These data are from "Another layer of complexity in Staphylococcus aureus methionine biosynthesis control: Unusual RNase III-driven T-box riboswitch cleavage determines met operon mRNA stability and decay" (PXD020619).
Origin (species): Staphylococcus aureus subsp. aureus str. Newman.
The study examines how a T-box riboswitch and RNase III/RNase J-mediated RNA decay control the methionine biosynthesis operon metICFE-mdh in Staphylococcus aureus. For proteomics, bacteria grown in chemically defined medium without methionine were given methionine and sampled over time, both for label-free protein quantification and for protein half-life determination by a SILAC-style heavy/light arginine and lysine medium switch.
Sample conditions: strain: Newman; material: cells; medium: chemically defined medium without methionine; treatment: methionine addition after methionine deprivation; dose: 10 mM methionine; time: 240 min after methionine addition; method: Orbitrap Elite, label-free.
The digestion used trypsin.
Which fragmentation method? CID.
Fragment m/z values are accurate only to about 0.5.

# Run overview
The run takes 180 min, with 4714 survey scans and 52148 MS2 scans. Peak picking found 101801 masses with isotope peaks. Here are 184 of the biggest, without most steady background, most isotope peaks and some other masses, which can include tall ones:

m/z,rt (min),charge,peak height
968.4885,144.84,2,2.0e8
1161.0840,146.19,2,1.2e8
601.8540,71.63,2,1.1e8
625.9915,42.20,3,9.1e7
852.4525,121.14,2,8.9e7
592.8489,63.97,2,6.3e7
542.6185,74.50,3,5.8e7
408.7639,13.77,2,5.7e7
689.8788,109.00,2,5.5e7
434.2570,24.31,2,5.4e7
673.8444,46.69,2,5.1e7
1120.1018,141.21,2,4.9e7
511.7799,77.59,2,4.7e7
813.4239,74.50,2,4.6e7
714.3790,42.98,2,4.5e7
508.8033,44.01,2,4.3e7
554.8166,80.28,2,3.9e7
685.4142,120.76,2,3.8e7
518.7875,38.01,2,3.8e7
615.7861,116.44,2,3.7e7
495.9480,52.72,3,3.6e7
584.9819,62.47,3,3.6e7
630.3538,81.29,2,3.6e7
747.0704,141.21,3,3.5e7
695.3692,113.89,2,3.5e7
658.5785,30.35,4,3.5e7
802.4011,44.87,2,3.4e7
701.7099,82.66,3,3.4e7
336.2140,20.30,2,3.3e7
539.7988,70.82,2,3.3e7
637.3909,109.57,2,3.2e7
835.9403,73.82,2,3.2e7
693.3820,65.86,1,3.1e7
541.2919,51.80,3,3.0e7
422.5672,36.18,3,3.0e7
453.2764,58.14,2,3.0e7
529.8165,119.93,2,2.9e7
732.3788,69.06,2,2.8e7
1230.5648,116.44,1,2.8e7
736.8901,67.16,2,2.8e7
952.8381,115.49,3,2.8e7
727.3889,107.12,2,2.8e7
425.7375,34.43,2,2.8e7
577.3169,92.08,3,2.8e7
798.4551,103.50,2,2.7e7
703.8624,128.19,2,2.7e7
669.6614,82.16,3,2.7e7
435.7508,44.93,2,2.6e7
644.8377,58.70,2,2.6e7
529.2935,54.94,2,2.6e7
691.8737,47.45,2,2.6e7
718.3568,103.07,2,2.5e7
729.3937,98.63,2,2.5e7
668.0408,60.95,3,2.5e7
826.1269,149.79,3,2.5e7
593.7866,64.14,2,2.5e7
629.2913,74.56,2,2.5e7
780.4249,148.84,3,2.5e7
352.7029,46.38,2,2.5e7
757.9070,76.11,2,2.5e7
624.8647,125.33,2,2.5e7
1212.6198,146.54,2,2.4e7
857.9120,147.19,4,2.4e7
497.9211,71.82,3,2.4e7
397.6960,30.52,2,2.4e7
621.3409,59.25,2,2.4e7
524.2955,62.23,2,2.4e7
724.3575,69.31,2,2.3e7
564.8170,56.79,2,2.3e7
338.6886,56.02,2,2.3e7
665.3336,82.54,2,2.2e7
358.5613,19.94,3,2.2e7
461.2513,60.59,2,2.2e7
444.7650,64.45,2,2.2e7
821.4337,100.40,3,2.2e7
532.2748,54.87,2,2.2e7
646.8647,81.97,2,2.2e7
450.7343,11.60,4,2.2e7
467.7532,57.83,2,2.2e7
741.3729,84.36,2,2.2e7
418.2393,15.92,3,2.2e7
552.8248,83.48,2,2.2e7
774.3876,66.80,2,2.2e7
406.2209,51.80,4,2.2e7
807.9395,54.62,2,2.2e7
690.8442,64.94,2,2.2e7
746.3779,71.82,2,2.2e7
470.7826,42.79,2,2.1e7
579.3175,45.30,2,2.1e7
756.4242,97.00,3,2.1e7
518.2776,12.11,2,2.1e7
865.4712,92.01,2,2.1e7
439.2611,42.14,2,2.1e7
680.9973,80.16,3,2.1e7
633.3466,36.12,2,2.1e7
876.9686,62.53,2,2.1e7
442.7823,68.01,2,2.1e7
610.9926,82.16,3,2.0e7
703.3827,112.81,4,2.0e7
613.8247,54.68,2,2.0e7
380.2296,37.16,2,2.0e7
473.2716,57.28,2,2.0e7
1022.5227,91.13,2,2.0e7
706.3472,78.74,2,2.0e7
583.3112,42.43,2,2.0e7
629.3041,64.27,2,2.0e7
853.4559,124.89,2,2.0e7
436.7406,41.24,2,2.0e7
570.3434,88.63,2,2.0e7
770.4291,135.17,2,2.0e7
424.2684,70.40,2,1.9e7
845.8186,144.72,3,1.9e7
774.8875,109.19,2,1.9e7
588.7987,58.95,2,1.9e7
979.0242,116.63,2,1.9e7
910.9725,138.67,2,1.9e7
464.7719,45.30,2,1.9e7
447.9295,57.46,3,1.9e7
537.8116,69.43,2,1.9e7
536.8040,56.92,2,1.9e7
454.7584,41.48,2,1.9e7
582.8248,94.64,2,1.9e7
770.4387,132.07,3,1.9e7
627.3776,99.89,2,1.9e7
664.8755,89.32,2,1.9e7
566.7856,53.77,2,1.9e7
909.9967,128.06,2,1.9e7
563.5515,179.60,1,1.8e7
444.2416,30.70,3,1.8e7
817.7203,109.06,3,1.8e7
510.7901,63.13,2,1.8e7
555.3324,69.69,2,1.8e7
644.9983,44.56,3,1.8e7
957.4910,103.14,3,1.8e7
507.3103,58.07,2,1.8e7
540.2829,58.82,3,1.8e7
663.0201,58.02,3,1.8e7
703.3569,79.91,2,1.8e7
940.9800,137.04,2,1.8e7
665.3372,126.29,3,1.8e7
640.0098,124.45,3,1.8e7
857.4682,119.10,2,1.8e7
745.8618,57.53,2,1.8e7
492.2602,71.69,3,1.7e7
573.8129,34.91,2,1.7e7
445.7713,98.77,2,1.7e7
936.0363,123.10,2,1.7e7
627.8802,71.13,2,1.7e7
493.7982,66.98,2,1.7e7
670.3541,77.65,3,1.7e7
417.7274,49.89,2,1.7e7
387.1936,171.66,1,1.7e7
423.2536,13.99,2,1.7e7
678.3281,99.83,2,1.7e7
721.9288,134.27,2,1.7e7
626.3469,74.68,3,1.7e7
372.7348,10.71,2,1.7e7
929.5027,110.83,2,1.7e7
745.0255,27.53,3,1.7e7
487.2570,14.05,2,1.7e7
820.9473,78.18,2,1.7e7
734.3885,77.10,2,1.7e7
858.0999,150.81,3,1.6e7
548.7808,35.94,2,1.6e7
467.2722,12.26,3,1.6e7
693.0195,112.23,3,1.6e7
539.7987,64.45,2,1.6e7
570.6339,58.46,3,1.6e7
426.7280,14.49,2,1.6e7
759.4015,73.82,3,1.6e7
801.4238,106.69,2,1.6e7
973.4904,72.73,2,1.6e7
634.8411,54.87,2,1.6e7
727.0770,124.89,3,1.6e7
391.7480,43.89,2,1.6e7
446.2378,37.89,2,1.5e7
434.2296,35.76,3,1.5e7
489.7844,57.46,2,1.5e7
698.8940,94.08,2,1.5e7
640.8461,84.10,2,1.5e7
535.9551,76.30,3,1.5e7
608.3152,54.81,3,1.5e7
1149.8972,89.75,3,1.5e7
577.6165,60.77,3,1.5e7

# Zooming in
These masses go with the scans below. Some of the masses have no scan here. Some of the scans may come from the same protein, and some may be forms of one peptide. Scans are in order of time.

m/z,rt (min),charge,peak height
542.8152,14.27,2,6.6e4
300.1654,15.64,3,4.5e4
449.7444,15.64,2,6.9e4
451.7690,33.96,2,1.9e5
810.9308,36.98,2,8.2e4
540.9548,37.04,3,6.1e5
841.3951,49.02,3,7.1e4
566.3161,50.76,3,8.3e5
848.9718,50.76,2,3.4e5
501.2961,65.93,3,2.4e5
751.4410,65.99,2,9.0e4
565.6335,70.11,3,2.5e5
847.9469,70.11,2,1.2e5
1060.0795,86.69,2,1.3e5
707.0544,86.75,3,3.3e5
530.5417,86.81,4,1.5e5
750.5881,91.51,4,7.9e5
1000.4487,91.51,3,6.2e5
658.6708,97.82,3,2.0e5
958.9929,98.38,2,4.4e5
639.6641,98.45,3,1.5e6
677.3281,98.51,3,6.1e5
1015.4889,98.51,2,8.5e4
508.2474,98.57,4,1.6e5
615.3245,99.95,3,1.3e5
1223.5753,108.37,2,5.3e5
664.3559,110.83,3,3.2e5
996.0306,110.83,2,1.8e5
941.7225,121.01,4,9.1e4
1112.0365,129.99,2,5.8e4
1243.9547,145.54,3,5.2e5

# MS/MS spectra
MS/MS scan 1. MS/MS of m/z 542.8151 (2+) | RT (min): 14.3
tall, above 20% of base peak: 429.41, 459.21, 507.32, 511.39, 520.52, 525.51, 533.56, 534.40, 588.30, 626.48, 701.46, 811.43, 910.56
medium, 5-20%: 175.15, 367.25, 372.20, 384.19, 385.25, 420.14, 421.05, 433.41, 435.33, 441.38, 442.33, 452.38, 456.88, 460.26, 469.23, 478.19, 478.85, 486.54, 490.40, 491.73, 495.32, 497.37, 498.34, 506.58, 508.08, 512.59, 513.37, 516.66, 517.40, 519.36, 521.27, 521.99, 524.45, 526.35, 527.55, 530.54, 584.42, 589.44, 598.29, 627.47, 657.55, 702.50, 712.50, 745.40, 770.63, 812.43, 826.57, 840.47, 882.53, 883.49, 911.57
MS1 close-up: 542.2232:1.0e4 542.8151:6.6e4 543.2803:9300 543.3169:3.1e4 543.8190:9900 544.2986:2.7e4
Matches:
  LNRIEGQVR | near certain, 99%
From: Cytosolic protein (NWMN_1991, A0A0H3K9R5)
Explained peaks:
* 175.15 = y1
* 367.25 = b3-NH3
* 384.19 = b3
* 429.41 = y7^2
* 459.21 = y4
* 460.26 = y4 iso1
* 486.54 = y8^2
* 497.37 = b4
* 533.56 = parent-H2O^2
* 588.30 = y5
* 589.44 = y5 iso1
* 598.29 = a5
* 626.48 = b5
* 627.47 = b5 iso1
* 701.46 = y6
* 702.50 = y6 iso1
* 811.43 = b7
* 812.43 = b7 iso1
* 840.47 = y7-NH3
* 882.53 = a8
* 910.56 = b8
* 911.57 = b8 iso1

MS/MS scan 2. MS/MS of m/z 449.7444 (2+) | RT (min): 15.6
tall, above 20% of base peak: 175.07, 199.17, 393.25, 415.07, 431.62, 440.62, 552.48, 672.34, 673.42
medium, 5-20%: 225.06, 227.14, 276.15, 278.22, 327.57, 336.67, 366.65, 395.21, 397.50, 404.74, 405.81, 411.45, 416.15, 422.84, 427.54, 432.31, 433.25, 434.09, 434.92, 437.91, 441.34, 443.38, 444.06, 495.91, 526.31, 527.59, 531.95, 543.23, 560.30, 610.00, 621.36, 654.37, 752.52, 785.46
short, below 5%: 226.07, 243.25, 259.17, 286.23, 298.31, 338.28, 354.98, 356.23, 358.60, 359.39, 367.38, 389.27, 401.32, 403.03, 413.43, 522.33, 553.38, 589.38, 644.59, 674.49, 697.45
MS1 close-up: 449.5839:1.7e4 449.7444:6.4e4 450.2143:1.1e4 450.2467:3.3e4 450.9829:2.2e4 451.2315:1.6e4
Matches:
  LLEQHMK | near certain, 99%
From: Cytosolic protein (NWMN_1991, A0A0H3K9R5)
Explained peaks:
* 199.17 = a2
* 227.14 = b2
* 278.22 = y2
* 338.28 = b3-H2O
* 393.25 = y6^2
* 415.07 = y3
* 416.15 = y3 iso1
* 440.62 = parent-H2O^2
* 526.31 = y4-NH3
* 543.23 = y4
* 621.36 = b5
* 654.37 = y5-H2O
* 672.34 = y5
* 673.42 = y5 iso1
* 752.52 = b6
* 785.46 = y6

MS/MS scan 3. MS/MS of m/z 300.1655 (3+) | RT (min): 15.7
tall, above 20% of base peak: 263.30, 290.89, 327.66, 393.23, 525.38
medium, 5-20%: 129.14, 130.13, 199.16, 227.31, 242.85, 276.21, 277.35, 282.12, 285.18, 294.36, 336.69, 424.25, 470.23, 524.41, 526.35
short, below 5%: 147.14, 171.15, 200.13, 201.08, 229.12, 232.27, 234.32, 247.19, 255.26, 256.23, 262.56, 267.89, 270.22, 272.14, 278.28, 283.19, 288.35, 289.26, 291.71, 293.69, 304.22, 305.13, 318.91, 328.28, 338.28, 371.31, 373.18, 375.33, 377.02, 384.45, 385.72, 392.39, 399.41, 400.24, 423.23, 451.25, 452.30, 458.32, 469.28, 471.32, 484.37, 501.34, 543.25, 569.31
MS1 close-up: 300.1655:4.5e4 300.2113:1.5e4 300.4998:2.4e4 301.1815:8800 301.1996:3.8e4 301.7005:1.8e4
Matches:
  LLEQHMK | near certain, 98%
From: Cytosolic protein (NWMN_1991, A0A0H3K9R5)
Explained peaks:
* 147.14 = y1
* 199.16 = a2
* 227.31 = b2
* 327.66 = y5-H2O^2
* 336.69 = y5^2
* 393.23 = y6^2
* 484.37 = b4

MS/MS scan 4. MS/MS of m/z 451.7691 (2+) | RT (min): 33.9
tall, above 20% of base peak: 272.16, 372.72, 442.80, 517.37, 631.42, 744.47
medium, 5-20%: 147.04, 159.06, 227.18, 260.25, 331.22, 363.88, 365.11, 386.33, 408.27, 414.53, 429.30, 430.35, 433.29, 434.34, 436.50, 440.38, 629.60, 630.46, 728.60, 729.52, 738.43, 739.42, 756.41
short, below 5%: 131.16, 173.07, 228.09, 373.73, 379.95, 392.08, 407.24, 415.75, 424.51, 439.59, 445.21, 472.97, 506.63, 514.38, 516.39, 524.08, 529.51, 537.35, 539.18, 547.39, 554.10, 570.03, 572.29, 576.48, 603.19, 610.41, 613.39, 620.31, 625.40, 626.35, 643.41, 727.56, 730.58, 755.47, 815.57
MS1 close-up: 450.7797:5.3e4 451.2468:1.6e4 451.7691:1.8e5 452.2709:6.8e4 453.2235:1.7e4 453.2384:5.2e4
Matches:
  SALNSVAIK | near certain, 99%
From: Cytosolic protein (NWMN_1991, A0A0H3K9R5)
Explained peaks:
* 131.16 = a2
* 147.04 = y1
* 159.06 = b2
* 260.25 = y2
* 272.16 = b3
* 331.22 = y3
* 372.72 = y7^2
* 386.33 = b4
* 442.80 = parent-H2O^2
* 445.21 = a5
* 517.37 = y5
* 572.29 = b6
* 613.39 = y6-H2O
* 625.40 = b7-H2O
* 626.35 = b7-NH3
* 631.42 = y6
* 643.41 = b7
* 738.43 = b8-H2O
* 744.47 = y7
* 756.41 = b8
* 815.57 = y8

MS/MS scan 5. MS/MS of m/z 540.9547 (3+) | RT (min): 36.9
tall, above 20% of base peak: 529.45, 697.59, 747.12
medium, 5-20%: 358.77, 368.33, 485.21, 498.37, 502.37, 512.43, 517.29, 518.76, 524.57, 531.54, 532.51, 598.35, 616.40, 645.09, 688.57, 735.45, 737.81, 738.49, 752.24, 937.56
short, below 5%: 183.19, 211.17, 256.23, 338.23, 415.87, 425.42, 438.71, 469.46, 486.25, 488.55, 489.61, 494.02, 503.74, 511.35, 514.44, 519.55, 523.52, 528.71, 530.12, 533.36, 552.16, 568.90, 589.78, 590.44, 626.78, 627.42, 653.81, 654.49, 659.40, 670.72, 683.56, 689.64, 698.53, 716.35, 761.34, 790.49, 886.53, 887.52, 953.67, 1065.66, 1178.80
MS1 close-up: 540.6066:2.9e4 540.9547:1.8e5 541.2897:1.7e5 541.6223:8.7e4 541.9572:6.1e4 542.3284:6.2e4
Matches:
  KVSQIQSDHLFYR | near certain, 99%
From: Phosphoribosylamine--glycine ligase (purD, P65895)
Explained peaks:
* 211.17 = b2-NH3
* 338.23 = y2
* 368.33 = y5^2
* 469.46 = y7^2
* 485.21 = y3
* 486.25 = y3 iso1
* 512.43 = b9^2
* 568.90 = b10^2
* 598.35 = y4
* 688.57 = y11-H2O^2
* 697.59 = y11^2
* 735.45 = y5
* 747.12 = y12^2
* 886.53 = b8
* 887.52 = b8 iso1
* 937.56 = y7
* 1065.66 = y8

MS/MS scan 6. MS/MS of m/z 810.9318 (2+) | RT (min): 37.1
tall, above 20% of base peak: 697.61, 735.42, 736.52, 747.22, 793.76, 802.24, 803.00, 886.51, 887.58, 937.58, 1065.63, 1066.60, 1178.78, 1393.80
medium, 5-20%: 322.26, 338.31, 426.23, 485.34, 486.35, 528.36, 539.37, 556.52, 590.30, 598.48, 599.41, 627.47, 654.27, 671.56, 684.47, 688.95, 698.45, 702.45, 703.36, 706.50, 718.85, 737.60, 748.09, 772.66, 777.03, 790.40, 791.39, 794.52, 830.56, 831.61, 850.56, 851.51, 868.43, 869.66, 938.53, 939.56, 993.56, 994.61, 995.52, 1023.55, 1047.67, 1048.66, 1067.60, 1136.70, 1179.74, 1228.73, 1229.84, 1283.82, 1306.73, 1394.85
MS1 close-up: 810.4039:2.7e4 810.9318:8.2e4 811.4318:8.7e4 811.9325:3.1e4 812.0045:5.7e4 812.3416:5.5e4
The same neutral mass as scan 5, in a different charge state and at about the same time. Shared peaks include scan 5's y2, y3, y4, y5, y7, y8, y11^2 and y12^2.
Matches:
  KVSQIQSDHLFYR | near certain, 99%
From: Phosphoribosylamine--glycine ligase (purD, P65895)
Explained peaks:
* 338.31 = y2
* 485.34 = y3
* 486.35 = y3 iso1
* 528.36 = a5
* 539.37 = b5-NH3
* 556.52 = b5
* 598.48 = y4
* 684.47 = b6
* 697.61 = y11^2
* 735.42 = y5
* 736.52 = y5 iso1
* 747.22 = y12^2
* 802.24 = parent-H2O^2
* 850.56 = y6
* 851.51 = y6 iso1
* 868.43 = b8-H2O
* 886.51 = b8
* 887.58 = b8 iso1
* 937.58 = y7
* 938.53 = y7 iso1
* 1023.55 = b9
* 1047.67 = y8-H2O
* 1065.63 = y8
* 1066.60 = y8 iso1
* 1136.70 = b10
* 1178.78 = y9
* 1179.74 = y9 iso1
* 1283.82 = b11
* 1306.73 = y10
* 1393.80 = y11
* 1394.85 = y11 iso1

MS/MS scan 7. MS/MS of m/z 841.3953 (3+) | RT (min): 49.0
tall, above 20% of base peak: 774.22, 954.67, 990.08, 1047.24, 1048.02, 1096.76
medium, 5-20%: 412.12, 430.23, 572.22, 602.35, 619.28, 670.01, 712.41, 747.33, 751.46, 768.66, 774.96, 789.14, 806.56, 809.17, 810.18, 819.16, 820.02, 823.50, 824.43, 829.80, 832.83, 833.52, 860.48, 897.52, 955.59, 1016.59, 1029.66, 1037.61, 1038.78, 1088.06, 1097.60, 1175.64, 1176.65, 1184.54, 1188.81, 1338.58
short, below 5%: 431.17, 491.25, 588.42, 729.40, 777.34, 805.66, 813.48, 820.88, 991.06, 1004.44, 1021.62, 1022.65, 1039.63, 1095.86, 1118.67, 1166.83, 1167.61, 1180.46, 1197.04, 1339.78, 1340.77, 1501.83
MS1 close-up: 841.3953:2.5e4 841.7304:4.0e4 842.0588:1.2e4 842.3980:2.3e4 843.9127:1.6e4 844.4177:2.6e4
Matches:
  SDKVNANEYYYGEEIKQQTDK | near certain, 99%
From: Single-stranded-DNA-specific exonuclease RecJ (recJ, A0A0H3KD50)
Explained peaks:
* 412.12 = b4-H2O
* 430.23 = b4
* 431.17 = b4 iso1
* 491.25 = y4
* 588.42 = y10^2
* 602.35 = y5-NH3
* 619.28 = y5
* 670.01 = y11^2
* 712.41 = b7-NH3
* 747.33 = y6
* 751.46 = y12^2
* 774.22 = y19^3
* 832.83 = y13^2
* 860.48 = y7
* 897.52 = y14^2
* 954.67 = y15^2
* 990.08 = y16^2
* 1004.44 = b9-NH3
* 1016.59 = b17^2
* 1021.62 = b9
* 1047.24 = y17^2
* 1096.76 = y18^2
* 1118.67 = y9
* 1175.64 = y10
* 1176.65 = y10 iso1
* 1184.54 = b10
* 1188.81 = b20^2
* 1338.58 = y11
* 1501.83 = y12

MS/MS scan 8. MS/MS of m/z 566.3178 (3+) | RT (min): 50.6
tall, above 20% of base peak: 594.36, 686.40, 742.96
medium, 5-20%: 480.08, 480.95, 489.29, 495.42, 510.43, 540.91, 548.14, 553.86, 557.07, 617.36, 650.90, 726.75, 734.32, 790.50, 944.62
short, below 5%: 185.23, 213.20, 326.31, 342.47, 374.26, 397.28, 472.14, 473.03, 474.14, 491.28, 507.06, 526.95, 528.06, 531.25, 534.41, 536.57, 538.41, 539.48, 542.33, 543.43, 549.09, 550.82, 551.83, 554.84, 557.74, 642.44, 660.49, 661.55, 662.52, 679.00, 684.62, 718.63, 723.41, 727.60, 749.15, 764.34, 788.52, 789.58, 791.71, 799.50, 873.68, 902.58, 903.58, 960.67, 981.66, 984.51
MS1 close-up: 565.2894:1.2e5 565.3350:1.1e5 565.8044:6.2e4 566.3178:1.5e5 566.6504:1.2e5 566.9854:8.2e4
Matches:
  VILAIGKGDNVQDAQR | near certain, 99%
From: Phosphoribosylamine--glycine ligase (purD, P65895)
Explained peaks:
* 185.23 = a2
* 213.20 = b2
* 326.31 = b3
* 374.26 = y3
* 397.28 = b4
* 489.29 = y4
* 491.28 = b10^2
* 510.43 = b5
* 540.91 = b11^2
* 557.07 = y10-H2O^2
* 594.36 = y11^2
* 617.36 = y5
* 650.90 = y12^2
* 662.52 = b13^2
* 686.40 = y13^2
* 734.32 = y14-NH3^2 or y14-H2O^2
* 742.96 = y14^2
* 799.50 = y15^2
* 981.66 = b10

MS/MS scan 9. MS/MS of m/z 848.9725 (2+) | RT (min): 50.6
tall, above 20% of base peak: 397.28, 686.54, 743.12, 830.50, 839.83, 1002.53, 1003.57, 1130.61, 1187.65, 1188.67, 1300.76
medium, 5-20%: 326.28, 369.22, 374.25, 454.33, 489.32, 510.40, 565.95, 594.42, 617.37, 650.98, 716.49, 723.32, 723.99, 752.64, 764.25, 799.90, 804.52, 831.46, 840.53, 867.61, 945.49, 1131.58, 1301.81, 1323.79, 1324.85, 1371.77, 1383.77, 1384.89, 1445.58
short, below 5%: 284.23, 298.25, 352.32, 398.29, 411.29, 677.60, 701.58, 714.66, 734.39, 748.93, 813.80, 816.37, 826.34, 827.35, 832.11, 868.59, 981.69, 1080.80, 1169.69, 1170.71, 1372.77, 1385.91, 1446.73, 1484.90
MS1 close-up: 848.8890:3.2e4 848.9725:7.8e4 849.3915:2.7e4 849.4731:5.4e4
The same neutral mass as scan 8, in a different charge state and at about the same time. The peaks in common include that scan's b10, y3, y4, y5, y11^2, y12^2, y13^2 and y14^2.
Matches:
  VILAIGKGDNVQDAQR | near certain, 99%
From: Phosphoribosylamine--glycine ligase (purD, P65895)
Explained peaks:
* 298.25 = a3
* 326.28 = b3
* 374.25 = y3
* 397.28 = b4
* 398.29 = b4 iso1
* 489.32 = y4
* 510.40 = b5
* 565.95 = y10^2
* 594.42 = y11^2
* 617.37 = y5
* 650.98 = y12^2
* 677.60 = b7-H2O
* 686.54 = y13^2
* 716.49 = y6
* 743.12 = y14^2
* 752.64 = b8
* 830.50 = y7
* 831.46 = y7 iso1
* 839.83 = parent-H2O^2
* 867.61 = b9
* 868.59 = b9 iso1
* 945.49 = y8
* 981.69 = b10
* 1002.53 = y9
* 1003.57 = y9 iso1
* 1080.80 = b11
* 1130.61 = y10
* 1131.58 = y10 iso1
* 1169.69 = y11-H2O
* 1187.65 = y11
* 1188.67 = y11 iso1
* 1300.76 = y12
* 1301.81 = y12 iso1
* 1323.79 = b13
* 1324.85 = b13 iso1
* 1371.77 = y13
* 1372.77 = y13 iso1
* 1484.90 = y14

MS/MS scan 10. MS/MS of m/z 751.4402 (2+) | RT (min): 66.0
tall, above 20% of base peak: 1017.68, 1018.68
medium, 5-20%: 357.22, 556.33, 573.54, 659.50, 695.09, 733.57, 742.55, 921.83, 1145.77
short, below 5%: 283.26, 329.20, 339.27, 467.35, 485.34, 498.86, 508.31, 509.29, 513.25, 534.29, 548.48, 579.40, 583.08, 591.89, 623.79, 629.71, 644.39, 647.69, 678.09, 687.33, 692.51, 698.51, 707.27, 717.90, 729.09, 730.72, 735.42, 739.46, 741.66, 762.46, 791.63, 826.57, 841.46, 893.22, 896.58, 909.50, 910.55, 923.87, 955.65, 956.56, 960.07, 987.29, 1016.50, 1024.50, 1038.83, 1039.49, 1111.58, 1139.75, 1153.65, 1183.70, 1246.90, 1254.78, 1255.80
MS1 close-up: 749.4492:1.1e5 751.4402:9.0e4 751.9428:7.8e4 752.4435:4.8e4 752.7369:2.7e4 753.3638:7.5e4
Matches:
  IAATKPEVIFISGR | near certain, 99%
From: Ferrichrome ABC transporter lipoprotein (NWMN_0705, A0A0H3KF36)
Explained peaks:
* 339.27 = b4-H2O
* 357.22 = b4
* 467.35 = b5-H2O
* 485.34 = b5
* 573.54 = y10^2
* 579.40 = y5
* 659.50 = y12^2
* 692.51 = y6
* 695.09 = y13^2
* 742.55 = parent-H2O^2
* 791.63 = y7
* 1017.68 = y9
* 1018.68 = y9 iso1
* 1145.77 = y10
* 1183.70 = b11
* 1246.90 = y11

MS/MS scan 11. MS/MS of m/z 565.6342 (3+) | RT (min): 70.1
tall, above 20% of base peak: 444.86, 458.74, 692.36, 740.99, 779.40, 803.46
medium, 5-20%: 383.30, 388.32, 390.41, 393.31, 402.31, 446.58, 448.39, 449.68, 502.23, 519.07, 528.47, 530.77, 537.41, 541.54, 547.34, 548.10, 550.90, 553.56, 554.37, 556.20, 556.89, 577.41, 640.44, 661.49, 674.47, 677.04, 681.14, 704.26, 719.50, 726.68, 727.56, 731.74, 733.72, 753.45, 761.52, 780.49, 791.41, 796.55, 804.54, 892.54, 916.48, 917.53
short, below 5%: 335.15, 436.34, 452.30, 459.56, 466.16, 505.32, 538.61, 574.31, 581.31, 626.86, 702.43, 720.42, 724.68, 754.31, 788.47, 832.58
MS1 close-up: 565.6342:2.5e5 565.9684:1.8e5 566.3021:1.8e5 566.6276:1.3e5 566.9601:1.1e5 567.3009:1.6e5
Matches:
  LTKPAEYISDELTSK | near certain, 99%
From: Single-stranded-DNA-specific exonuclease RecJ (recJ, A0A0H3KD50)
Explained peaks:
* 335.15 = y3
* 402.31 = b7^2
* 448.39 = y4
* 458.74 = b8^2
* 502.23 = b9^2
* 550.90 = b10-H2O^2
* 577.41 = y5
* 640.44 = b6
* 677.04 = y12^2
* 692.36 = y6
* 740.99 = y13^2
* 779.40 = y7
* 780.49 = y7 iso1
* 791.41 = y14^2
* 803.46 = b7
* 804.54 = b7 iso1
* 892.54 = y8
* 916.48 = b8
* 917.53 = b8 iso1

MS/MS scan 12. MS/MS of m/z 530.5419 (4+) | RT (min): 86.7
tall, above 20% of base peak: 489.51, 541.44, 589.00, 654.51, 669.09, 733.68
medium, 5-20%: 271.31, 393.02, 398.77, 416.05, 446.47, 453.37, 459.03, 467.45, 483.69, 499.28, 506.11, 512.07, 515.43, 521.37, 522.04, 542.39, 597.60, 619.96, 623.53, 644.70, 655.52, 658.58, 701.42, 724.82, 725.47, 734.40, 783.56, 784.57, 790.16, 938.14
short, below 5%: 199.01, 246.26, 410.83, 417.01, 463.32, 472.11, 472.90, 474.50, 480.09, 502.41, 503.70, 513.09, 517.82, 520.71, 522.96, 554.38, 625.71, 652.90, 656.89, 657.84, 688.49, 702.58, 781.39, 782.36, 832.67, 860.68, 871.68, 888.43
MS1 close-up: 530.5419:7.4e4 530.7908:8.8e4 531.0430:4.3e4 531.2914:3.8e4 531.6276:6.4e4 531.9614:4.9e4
Matches:
  KKDALTYIENC(cam)ELPVVVK | near certain, 99%
From: Phosphoribosylamine--glycine ligase (purD, P65895)
Explained peaks:
* 246.26 = y2
* 271.31 = y5^2
* 446.47 = b11^3
* 467.45 = b8^2
* 489.51 = b12^3
* 541.44 = y5
* 542.39 = y5 iso1
* 589.00 = b10^2
* 654.51 = y6
* 655.52 = y6 iso1
* 669.09 = b11^2
* 733.68 = b12^2
* 783.56 = y7
* 784.57 = y7 iso1
* 790.16 = b13^2

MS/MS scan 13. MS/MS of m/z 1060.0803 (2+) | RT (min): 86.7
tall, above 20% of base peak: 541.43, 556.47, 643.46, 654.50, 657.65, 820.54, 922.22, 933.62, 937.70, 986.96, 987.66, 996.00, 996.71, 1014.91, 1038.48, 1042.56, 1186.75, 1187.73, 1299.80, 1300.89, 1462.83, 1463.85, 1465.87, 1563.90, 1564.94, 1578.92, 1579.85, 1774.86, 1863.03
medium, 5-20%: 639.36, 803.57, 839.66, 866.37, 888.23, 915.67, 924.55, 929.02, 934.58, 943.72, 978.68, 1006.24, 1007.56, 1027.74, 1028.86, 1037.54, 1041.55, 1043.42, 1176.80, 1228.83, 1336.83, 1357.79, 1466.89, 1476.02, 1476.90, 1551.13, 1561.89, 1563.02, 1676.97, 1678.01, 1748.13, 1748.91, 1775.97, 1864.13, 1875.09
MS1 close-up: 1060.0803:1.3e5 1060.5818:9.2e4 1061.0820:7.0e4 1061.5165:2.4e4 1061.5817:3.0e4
Matches:
  KKDALTYIENC(cam)ELPVVVK | near certain, 99%
From: Phosphoribosylamine--glycine ligase (purD, P65895)
Explained peaks:
* 541.43 = y5
* 556.47 = b5
* 654.50 = y6
* 803.57 = b7-NH3
* 820.54 = b7
* 888.23 = b15^2
* 915.67 = b8-H2O
* 933.62 = b8
* 934.58 = b8 iso1
* 937.70 = b16^2
* 943.72 = y8
* 996.00 = y17^2
* 1176.80 = b10
* 1186.75 = y10
* 1187.73 = y10 iso1
* 1299.80 = y11
* 1300.89 = y11 iso1
* 1336.83 = b11
* 1462.83 = y12
* 1463.85 = y12 iso1
* 1465.87 = b12
* 1466.89 = b12 iso1
* 1561.89 = b13-NH3
* 1563.02 = b13-NH3 iso1
* 1563.90 = y13
* 1564.94 = y13 iso1
* 1578.92 = b13
* 1579.85 = b13 iso1
* 1676.97 = y14
* 1678.01 = y14 iso1
* 1748.13 = y15
* 1774.86 = b15
* 1775.97 = b15 iso1
* 1863.03 = y16
* 1864.13 = y16 iso1

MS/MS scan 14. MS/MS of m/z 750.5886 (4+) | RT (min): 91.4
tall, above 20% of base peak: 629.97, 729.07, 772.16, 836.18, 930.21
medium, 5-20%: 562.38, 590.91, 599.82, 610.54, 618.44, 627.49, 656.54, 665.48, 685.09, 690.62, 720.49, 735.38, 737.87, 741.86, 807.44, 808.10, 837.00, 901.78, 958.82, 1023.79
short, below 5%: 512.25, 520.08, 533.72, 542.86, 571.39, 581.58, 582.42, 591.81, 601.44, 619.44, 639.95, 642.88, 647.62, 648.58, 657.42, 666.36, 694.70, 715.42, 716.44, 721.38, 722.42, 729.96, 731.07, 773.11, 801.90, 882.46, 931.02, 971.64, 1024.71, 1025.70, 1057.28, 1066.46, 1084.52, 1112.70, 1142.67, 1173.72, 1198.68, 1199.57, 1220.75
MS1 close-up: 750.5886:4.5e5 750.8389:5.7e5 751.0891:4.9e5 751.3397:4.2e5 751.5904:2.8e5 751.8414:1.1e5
Matches:
  AFDHDEGPNTGGMGAYC(cam)PVPHISDDVLK | very likely, 90%
From: Phosphoribosylamine--glycine ligase (purD, P65895)
Explained peaks:
* 665.48 = b13^2
* 690.62 = y12^2
* 720.49 = b15-H2O^2
* 772.16 = b7 or y13^2
* 807.44 = y14^2
* 836.18 = y15^2
* 901.78 = y16^2
* 930.21 = y17^2
* 958.82 = y18^2
* 1023.79 = y9
* 1024.71 = y9 iso1
* 1084.52 = b10

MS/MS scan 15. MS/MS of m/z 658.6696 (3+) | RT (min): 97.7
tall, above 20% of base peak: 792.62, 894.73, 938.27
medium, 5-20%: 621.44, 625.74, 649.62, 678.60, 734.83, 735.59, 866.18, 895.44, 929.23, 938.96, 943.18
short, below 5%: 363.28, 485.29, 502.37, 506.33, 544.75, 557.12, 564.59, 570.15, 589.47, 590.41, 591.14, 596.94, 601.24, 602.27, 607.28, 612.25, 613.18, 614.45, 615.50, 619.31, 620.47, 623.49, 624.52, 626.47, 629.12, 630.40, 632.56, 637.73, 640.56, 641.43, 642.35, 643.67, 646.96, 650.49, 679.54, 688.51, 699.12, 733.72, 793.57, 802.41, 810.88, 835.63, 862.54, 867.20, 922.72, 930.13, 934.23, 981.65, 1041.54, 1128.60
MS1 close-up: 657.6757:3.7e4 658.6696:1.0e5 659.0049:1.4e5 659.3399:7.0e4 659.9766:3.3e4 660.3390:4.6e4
Matches:
  VSGFDLNENYFVSGLK(cam)K | likely, 65%
  VSGFDLNENYFVSGLKK(cam) | long shot, 5%
The doubt is over which residue is modified.
From: Phosphoribosylamine--glycine ligase (purD, P65895), if the peptide is right
Explained peaks for the leading candidate:
* 502.37 = y4
* 506.33 = b5
* 589.47 = y5
* 590.41 = y5 iso1
* 619.31 = b6
* 621.44 = y10^2
* 625.74 = y16^3
* 678.60 = y11^2
* 688.51 = y6
* 734.83 = y12^2
* 792.62 = y13^2
* 866.18 = y14^2
* 894.73 = y15^2
* 938.27 = y16^2

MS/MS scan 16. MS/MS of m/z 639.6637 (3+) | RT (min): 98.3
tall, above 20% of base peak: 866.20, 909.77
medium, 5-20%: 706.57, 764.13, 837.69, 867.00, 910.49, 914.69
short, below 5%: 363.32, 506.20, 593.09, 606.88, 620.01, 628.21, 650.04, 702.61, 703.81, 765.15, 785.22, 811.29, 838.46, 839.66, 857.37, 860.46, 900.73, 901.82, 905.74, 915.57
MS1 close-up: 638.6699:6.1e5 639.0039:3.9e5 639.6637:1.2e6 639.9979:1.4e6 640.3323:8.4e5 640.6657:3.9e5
Matches:
  VSGFDLNENYFVSGLKK | very likely, 90%
From: Phosphoribosylamine--glycine ligase (purD, P65895)
Explained peaks:
* 606.88 = y16^3
* 650.04 = y11^2
* 706.57 = y12^2
* 764.13 = y13^2
* 837.69 = y14^2
* 866.20 = y15^2
* 909.77 = y16^2

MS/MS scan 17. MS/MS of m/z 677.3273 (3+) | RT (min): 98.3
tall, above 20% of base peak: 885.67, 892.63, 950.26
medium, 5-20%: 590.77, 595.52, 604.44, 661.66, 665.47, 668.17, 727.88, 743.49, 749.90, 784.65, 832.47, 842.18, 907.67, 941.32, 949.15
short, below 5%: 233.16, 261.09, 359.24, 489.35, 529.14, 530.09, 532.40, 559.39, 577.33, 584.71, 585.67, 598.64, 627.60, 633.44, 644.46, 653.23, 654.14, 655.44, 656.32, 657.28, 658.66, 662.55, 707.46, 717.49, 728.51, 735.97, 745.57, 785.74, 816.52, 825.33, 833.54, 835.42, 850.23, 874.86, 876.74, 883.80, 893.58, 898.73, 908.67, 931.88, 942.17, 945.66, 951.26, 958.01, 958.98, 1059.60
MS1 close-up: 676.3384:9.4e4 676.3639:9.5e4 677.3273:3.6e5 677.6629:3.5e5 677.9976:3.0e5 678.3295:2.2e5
Matches:
  MESDLMQHIIDLDEGKR | near certain, 99%
From: Phosphoribosylamine--glycine ligase (purD, P65895)
Explained peaks:
* 233.16 = a2
* 261.09 = b2
* 489.35 = y4
* 604.44 = y5
* 707.46 = b6
* 717.49 = y6
* 727.88 = y12^2
* 784.65 = y13^2
* 832.47 = y7
* 833.54 = y7 iso1
* 835.42 = b7
* 842.18 = y14^2
* 885.67 = y15^2
* 945.66 = y8
* 950.26 = y16^2

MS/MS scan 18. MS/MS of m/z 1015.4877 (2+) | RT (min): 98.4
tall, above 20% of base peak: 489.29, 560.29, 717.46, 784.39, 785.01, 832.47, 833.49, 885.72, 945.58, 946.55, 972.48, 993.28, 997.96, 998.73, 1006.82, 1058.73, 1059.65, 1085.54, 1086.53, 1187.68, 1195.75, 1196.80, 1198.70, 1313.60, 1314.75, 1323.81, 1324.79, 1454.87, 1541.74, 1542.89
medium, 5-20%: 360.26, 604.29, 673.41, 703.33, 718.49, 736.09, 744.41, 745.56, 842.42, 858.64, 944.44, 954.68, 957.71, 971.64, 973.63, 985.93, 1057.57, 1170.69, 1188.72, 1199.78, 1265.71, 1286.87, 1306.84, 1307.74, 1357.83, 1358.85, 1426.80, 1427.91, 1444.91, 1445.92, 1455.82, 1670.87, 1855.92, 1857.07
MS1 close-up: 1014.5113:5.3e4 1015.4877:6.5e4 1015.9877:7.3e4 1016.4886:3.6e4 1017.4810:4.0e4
The same neutral mass as scan 17, at another charge and at about the same time. The peaks in common include that scan's y4, y5, y6, y7, y8, y13^2 and y15^2.
Matches:
  MESDLMQHIIDLDEGKR | near certain, 99%
From: Phosphoribosylamine--glycine ligase (purD, P65895)
Explained peaks:
* 360.26 = y3
* 489.29 = y4
* 604.29 = y5
* 717.46 = y6
* 718.49 = y6 iso1
* 784.39 = y13^2
* 832.47 = y7
* 833.49 = y7 iso1
* 885.72 = y15^2
* 944.44 = a8
* 945.58 = y8
* 946.55 = y8 iso1
* 972.48 = b8
* 973.63 = b8 iso1
* 1006.82 = parent-H2O^2
* 1057.57 = a9
* 1058.73 = y9
* 1059.65 = y9 iso1
* 1085.54 = b9
* 1086.53 = b9 iso1
* 1195.75 = y10
* 1196.80 = y10 iso1
* 1198.70 = b10
* 1199.78 = b10 iso1
* 1306.84 = y11-NH3
* 1307.74 = y11-NH3 iso1
* 1313.60 = b11
* 1314.75 = b11 iso1
* 1323.81 = y11
* 1324.79 = y11 iso1
* 1426.80 = b12
* 1427.91 = b12 iso1
* 1454.87 = y12
* 1455.82 = y12 iso1
* 1541.74 = b13
* 1542.89 = b13 iso1
* 1670.87 = b14
* 1855.92 = b16
* 1857.07 = b16 iso1

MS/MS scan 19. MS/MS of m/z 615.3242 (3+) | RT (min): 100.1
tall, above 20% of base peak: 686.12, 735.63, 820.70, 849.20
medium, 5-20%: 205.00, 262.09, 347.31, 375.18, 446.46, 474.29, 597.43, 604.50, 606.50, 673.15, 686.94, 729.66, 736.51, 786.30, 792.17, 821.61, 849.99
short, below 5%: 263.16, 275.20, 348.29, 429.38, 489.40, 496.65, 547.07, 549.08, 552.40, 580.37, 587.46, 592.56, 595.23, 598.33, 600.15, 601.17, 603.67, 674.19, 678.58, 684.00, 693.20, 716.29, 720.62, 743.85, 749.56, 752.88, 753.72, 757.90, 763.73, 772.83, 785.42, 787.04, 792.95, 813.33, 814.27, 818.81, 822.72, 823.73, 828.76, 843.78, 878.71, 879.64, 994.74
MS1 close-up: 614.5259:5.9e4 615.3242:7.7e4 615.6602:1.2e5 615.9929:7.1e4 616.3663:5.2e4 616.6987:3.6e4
Matches:
  FGGLVYDTLGFNAVDKK | near certain, 99%
From: Ferrichrome ABC transporter lipoprotein (NWMN_0705, A0A0H3KF36)
Explained peaks:
* 205.00 = b2
* 262.09 = b3
* 275.20 = y2
* 347.31 = a4
* 375.18 = b4
* 474.29 = b5
* 604.50 = y11^2
* 686.12 = y12^2
* 735.63 = y13^2
* 785.42 = b15^2
* 792.17 = y14^2
* 820.70 = y15^2
* 849.20 = y16^2

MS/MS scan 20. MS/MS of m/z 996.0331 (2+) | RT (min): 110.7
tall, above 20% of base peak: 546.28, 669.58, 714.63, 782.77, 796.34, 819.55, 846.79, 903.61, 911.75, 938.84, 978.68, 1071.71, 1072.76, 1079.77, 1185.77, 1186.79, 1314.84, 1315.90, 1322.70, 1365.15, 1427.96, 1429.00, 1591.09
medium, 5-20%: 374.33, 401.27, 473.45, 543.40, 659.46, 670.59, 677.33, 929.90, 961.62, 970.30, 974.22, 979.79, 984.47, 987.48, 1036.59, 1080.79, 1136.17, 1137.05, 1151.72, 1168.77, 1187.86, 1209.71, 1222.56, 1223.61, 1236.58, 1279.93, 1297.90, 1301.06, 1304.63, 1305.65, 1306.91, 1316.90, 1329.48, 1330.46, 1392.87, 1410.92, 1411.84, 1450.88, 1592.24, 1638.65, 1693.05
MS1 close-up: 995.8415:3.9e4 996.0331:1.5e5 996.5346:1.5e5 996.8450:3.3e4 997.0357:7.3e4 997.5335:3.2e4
Matches:
  DALTYIENC(cam)ELPVVVKK | near certain, 99%
From: Phosphoribosylamine--glycine ligase (purD, P65895)
Explained peaks:
* 374.33 = y3
* 401.27 = b4
* 473.45 = y4
* 546.28 = b5-H2O
* 659.46 = b6-H2O
* 669.58 = y6
* 670.59 = y6 iso1
* 677.33 = b6
* 714.63 = y12^2
* 782.77 = y7
* 796.34 = y13^2
* 846.79 = y14^2
* 911.75 = y8
* 938.84 = y16^2
* 1071.71 = y9
* 1072.76 = y9 iso1
* 1168.77 = y10-NH3
* 1185.77 = y10
* 1186.79 = y10 iso1
* 1209.71 = b10
* 1304.63 = b11-H2O
* 1314.84 = y11
* 1315.90 = y11 iso1
* 1322.70 = b11
* 1410.92 = y12-NH3
* 1411.84 = y12-NH3 iso1
* 1427.96 = y12
* 1429.00 = y12 iso1
* 1591.09 = y13
* 1592.24 = y13 iso1

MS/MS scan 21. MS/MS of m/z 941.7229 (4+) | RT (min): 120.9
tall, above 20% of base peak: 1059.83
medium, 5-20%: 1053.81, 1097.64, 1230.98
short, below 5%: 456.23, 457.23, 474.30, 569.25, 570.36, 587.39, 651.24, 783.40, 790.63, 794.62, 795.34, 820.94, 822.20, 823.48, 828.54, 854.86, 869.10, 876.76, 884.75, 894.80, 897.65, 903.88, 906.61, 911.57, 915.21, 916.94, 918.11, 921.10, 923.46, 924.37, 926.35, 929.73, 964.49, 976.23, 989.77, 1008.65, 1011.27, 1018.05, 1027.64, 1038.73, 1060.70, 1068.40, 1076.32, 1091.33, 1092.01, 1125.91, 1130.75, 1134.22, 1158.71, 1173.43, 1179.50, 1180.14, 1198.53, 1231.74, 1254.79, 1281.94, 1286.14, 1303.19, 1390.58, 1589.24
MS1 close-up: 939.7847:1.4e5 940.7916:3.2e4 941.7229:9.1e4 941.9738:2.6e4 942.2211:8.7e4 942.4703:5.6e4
Matches:
  QVFVIPGNEAM(ox)TPIAEVHTEISEPDHQAILDFAK picked at isotope +1 | toss-up, 40%
  QVFVIPGNEAM(ox)TPIAEVHTEISEPDHQ(deam)AILDFAK | long shot, 35%
The extra dalton could be deamidation or an isotope peak.
From: a variant or close relative of Phosphoribosylamine--glycine ligase (purD, P65895), if the peptide is right
Explained peaks for the leading candidate:
* 457.23 = b4-NH3
* 569.25 = b5-H2O
* 820.94 = y22^3
* 1038.73 = b10-NH3
* 1059.83 = y29^3
* 1097.64 = y30^3
* 1125.91 = y20^2
* 1179.50 = y32^3
* 1230.98 = y22^2

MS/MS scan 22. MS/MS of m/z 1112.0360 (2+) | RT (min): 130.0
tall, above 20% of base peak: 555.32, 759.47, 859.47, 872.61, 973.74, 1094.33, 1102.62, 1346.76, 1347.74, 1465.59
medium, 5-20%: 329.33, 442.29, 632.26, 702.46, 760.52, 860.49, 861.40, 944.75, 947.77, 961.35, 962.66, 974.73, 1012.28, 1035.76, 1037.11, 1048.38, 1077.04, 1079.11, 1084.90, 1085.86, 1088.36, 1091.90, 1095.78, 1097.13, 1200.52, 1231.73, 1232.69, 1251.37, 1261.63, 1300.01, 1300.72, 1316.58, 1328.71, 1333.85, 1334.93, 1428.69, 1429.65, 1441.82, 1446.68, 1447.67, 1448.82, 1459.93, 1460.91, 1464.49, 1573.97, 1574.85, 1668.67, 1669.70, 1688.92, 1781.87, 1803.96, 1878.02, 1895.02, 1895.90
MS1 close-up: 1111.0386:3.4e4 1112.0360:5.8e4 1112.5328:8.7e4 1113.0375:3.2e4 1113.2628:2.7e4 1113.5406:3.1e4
Matches:
  EAGYNDNIDEETIGFIIGPR | near certain, 99%
From: Single-stranded-DNA-specific exonuclease RecJ (recJ, A0A0H3KD50)
Explained peaks:
* 329.33 = y3
* 442.29 = y4
* 555.32 = y5
* 632.26 = b6-H2O
* 702.46 = y6
* 759.47 = y7
* 760.52 = y7 iso1
* 859.47 = b8-H2O
* 860.49 = b8-H2O iso1
* 872.61 = y8
* 973.74 = y9
* 974.73 = y9 iso1
* 1012.28 = y18^2
* 1102.62 = y10
* 1231.73 = y11
* 1232.69 = y11 iso1
* 1328.71 = y12-H2O
* 1346.76 = y12
* 1347.74 = y12 iso1
* 1441.82 = y13-H2O
* 1446.68 = b13-H2O
* 1447.67 = b13-H2O iso1
* 1459.93 = y13
* 1460.91 = y13 iso1
* 1573.97 = y14
* 1574.85 = y14 iso1
* 1668.67 = b15
* 1669.70 = b15 iso1
* 1688.92 = y15
* 1781.87 = b16
* 1895.02 = b17
* 1895.90 = b17 iso1

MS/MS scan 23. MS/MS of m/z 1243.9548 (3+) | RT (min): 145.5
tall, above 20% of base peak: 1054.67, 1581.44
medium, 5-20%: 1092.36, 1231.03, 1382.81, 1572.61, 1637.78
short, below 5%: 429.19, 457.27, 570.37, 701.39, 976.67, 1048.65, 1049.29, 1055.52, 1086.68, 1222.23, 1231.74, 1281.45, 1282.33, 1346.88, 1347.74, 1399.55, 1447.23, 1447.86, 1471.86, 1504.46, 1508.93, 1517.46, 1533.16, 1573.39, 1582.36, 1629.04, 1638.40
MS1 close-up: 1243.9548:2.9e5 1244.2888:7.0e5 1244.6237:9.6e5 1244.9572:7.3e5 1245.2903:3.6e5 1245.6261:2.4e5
Matches:
  (pyro)-QVFVIPGNEAMTPIAEVHTEISEPDHQAILDFAK | toss-up, 60%
From: a variant or close relative of Phosphoribosylamine--glycine ligase (purD, P65895), if the peptide is right
Explained peaks:
* 457.27 = b4
* 570.37 = b5
* 1054.67 = y29^3
* 1092.36 = y30^3
* 1231.03 = y22^2
* 1281.45 = y23^2
* 1346.88 = y24^2
* 1572.61 = y29-NH3^2
* 1637.78 = y30^2

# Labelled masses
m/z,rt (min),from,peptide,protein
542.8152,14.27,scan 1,LNRIEGQVR,Cytosolic protein (A0A0H3K9R5)
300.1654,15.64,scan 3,LLEQHMK,Cytosolic protein (A0A0H3K9R5)
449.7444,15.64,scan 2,LLEQHMK,Cytosolic protein (A0A0H3K9R5)
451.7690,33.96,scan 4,SALNSVAIK,Cytosolic protein (A0A0H3K9R5)
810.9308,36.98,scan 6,KVSQIQSDHLFYR,purD
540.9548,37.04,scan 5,KVSQIQSDHLFYR,purD
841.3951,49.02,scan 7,SDKVNANEYYYGEEIKQQTDK,recJ
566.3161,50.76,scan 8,VILAIGKGDNVQDAQR,purD
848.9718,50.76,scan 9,VILAIGKGDNVQDAQR,purD
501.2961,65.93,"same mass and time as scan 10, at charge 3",IAATKPEVIFISGR,Ferrichrome ABC transporter lipoprotein (A0A0H3KF36)
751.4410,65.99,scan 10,IAATKPEVIFISGR,Ferrichrome ABC transporter lipoprotein (A0A0H3KF36)
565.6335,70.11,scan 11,LTKPAEYISDELTSK,recJ
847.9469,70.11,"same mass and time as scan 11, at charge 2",LTKPAEYISDELTSK,recJ
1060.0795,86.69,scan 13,KKDALTYIENC(cam)ELPVVVK,purD
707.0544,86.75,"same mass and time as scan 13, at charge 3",KKDALTYIENC(cam)ELPVVVK,purD
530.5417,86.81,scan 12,KKDALTYIENC(cam)ELPVVVK,purD
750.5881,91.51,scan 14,AFDHDEGPNTGGMGAYC(cam)PVPHISDDVLK,purD
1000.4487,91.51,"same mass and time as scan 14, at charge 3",AFDHDEGPNTGGMGAYC(cam)PVPHISDDVLK,purD
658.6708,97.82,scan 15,VSGFDLNENYFVSGLK(cam)K (uncertain),"purD, if the peptide is right"
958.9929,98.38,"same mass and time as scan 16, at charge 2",VSGFDLNENYFVSGLKK,purD
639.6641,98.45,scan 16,VSGFDLNENYFVSGLKK,purD
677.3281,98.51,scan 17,MESDLMQHIIDLDEGKR,purD
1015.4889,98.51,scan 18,MESDLMQHIIDLDEGKR,purD
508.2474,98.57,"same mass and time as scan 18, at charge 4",MESDLMQHIIDLDEGKR,purD
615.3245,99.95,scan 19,FGGLVYDTLGFNAVDKK,Ferrichrome ABC transporter lipoprotein (A0A0H3KF36)
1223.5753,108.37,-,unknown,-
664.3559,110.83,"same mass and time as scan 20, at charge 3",DALTYIENC(cam)ELPVVVKK,purD
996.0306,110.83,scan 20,DALTYIENC(cam)ELPVVVKK,purD
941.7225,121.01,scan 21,QVFVIPGNEAM(ox)TPIAEVHTEISEPDHQAILDFAK picked at isotope +1 (only a guess),"a variant or close relative of purD, if the peptide is right"
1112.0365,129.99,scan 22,EAGYNDNIDEETIGFIIGPR,recJ
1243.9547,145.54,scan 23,(pyro)-QVFVIPGNEAMTPIAEVHTEISEPDHQAILDFAK (uncertain),"a variant or close relative of purD, if the peptide is right"

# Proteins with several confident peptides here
- Scans 1, 2, 3 and 4: 3 peptides of Cytosolic protein (NWMN_1991, A0A0H3K9R5). These scans cover residues 36-44 and 68-83 of its 112 residues.
- Scans 5, 6, 8, 9, 12, 13, 14, 16, 17, 18 and 20: 7 peptides of Phosphoribosylamine--glycine ligase (purD, P65895). These scans cover residues 127-145, 214-241, 298-314, 344-360, 372-387 and 392-404 of its 415 residues. Scans 15, 21 and 23 may belong here too.
- Scans 7, 11 and 22: 3 peptides of Single-stranded-DNA-specific exonuclease RecJ (recJ, A0A0H3KD50). These scans cover residues 10-24, 261-280 and 591-611 of its 757 residues.
- Scans 10 and 19: 2 peptides of Ferrichrome ABC transporter lipoprotein (NWMN_0705, A0A0H3KF36). These scans cover residues 131-144 and 238-254 of its 342 residues.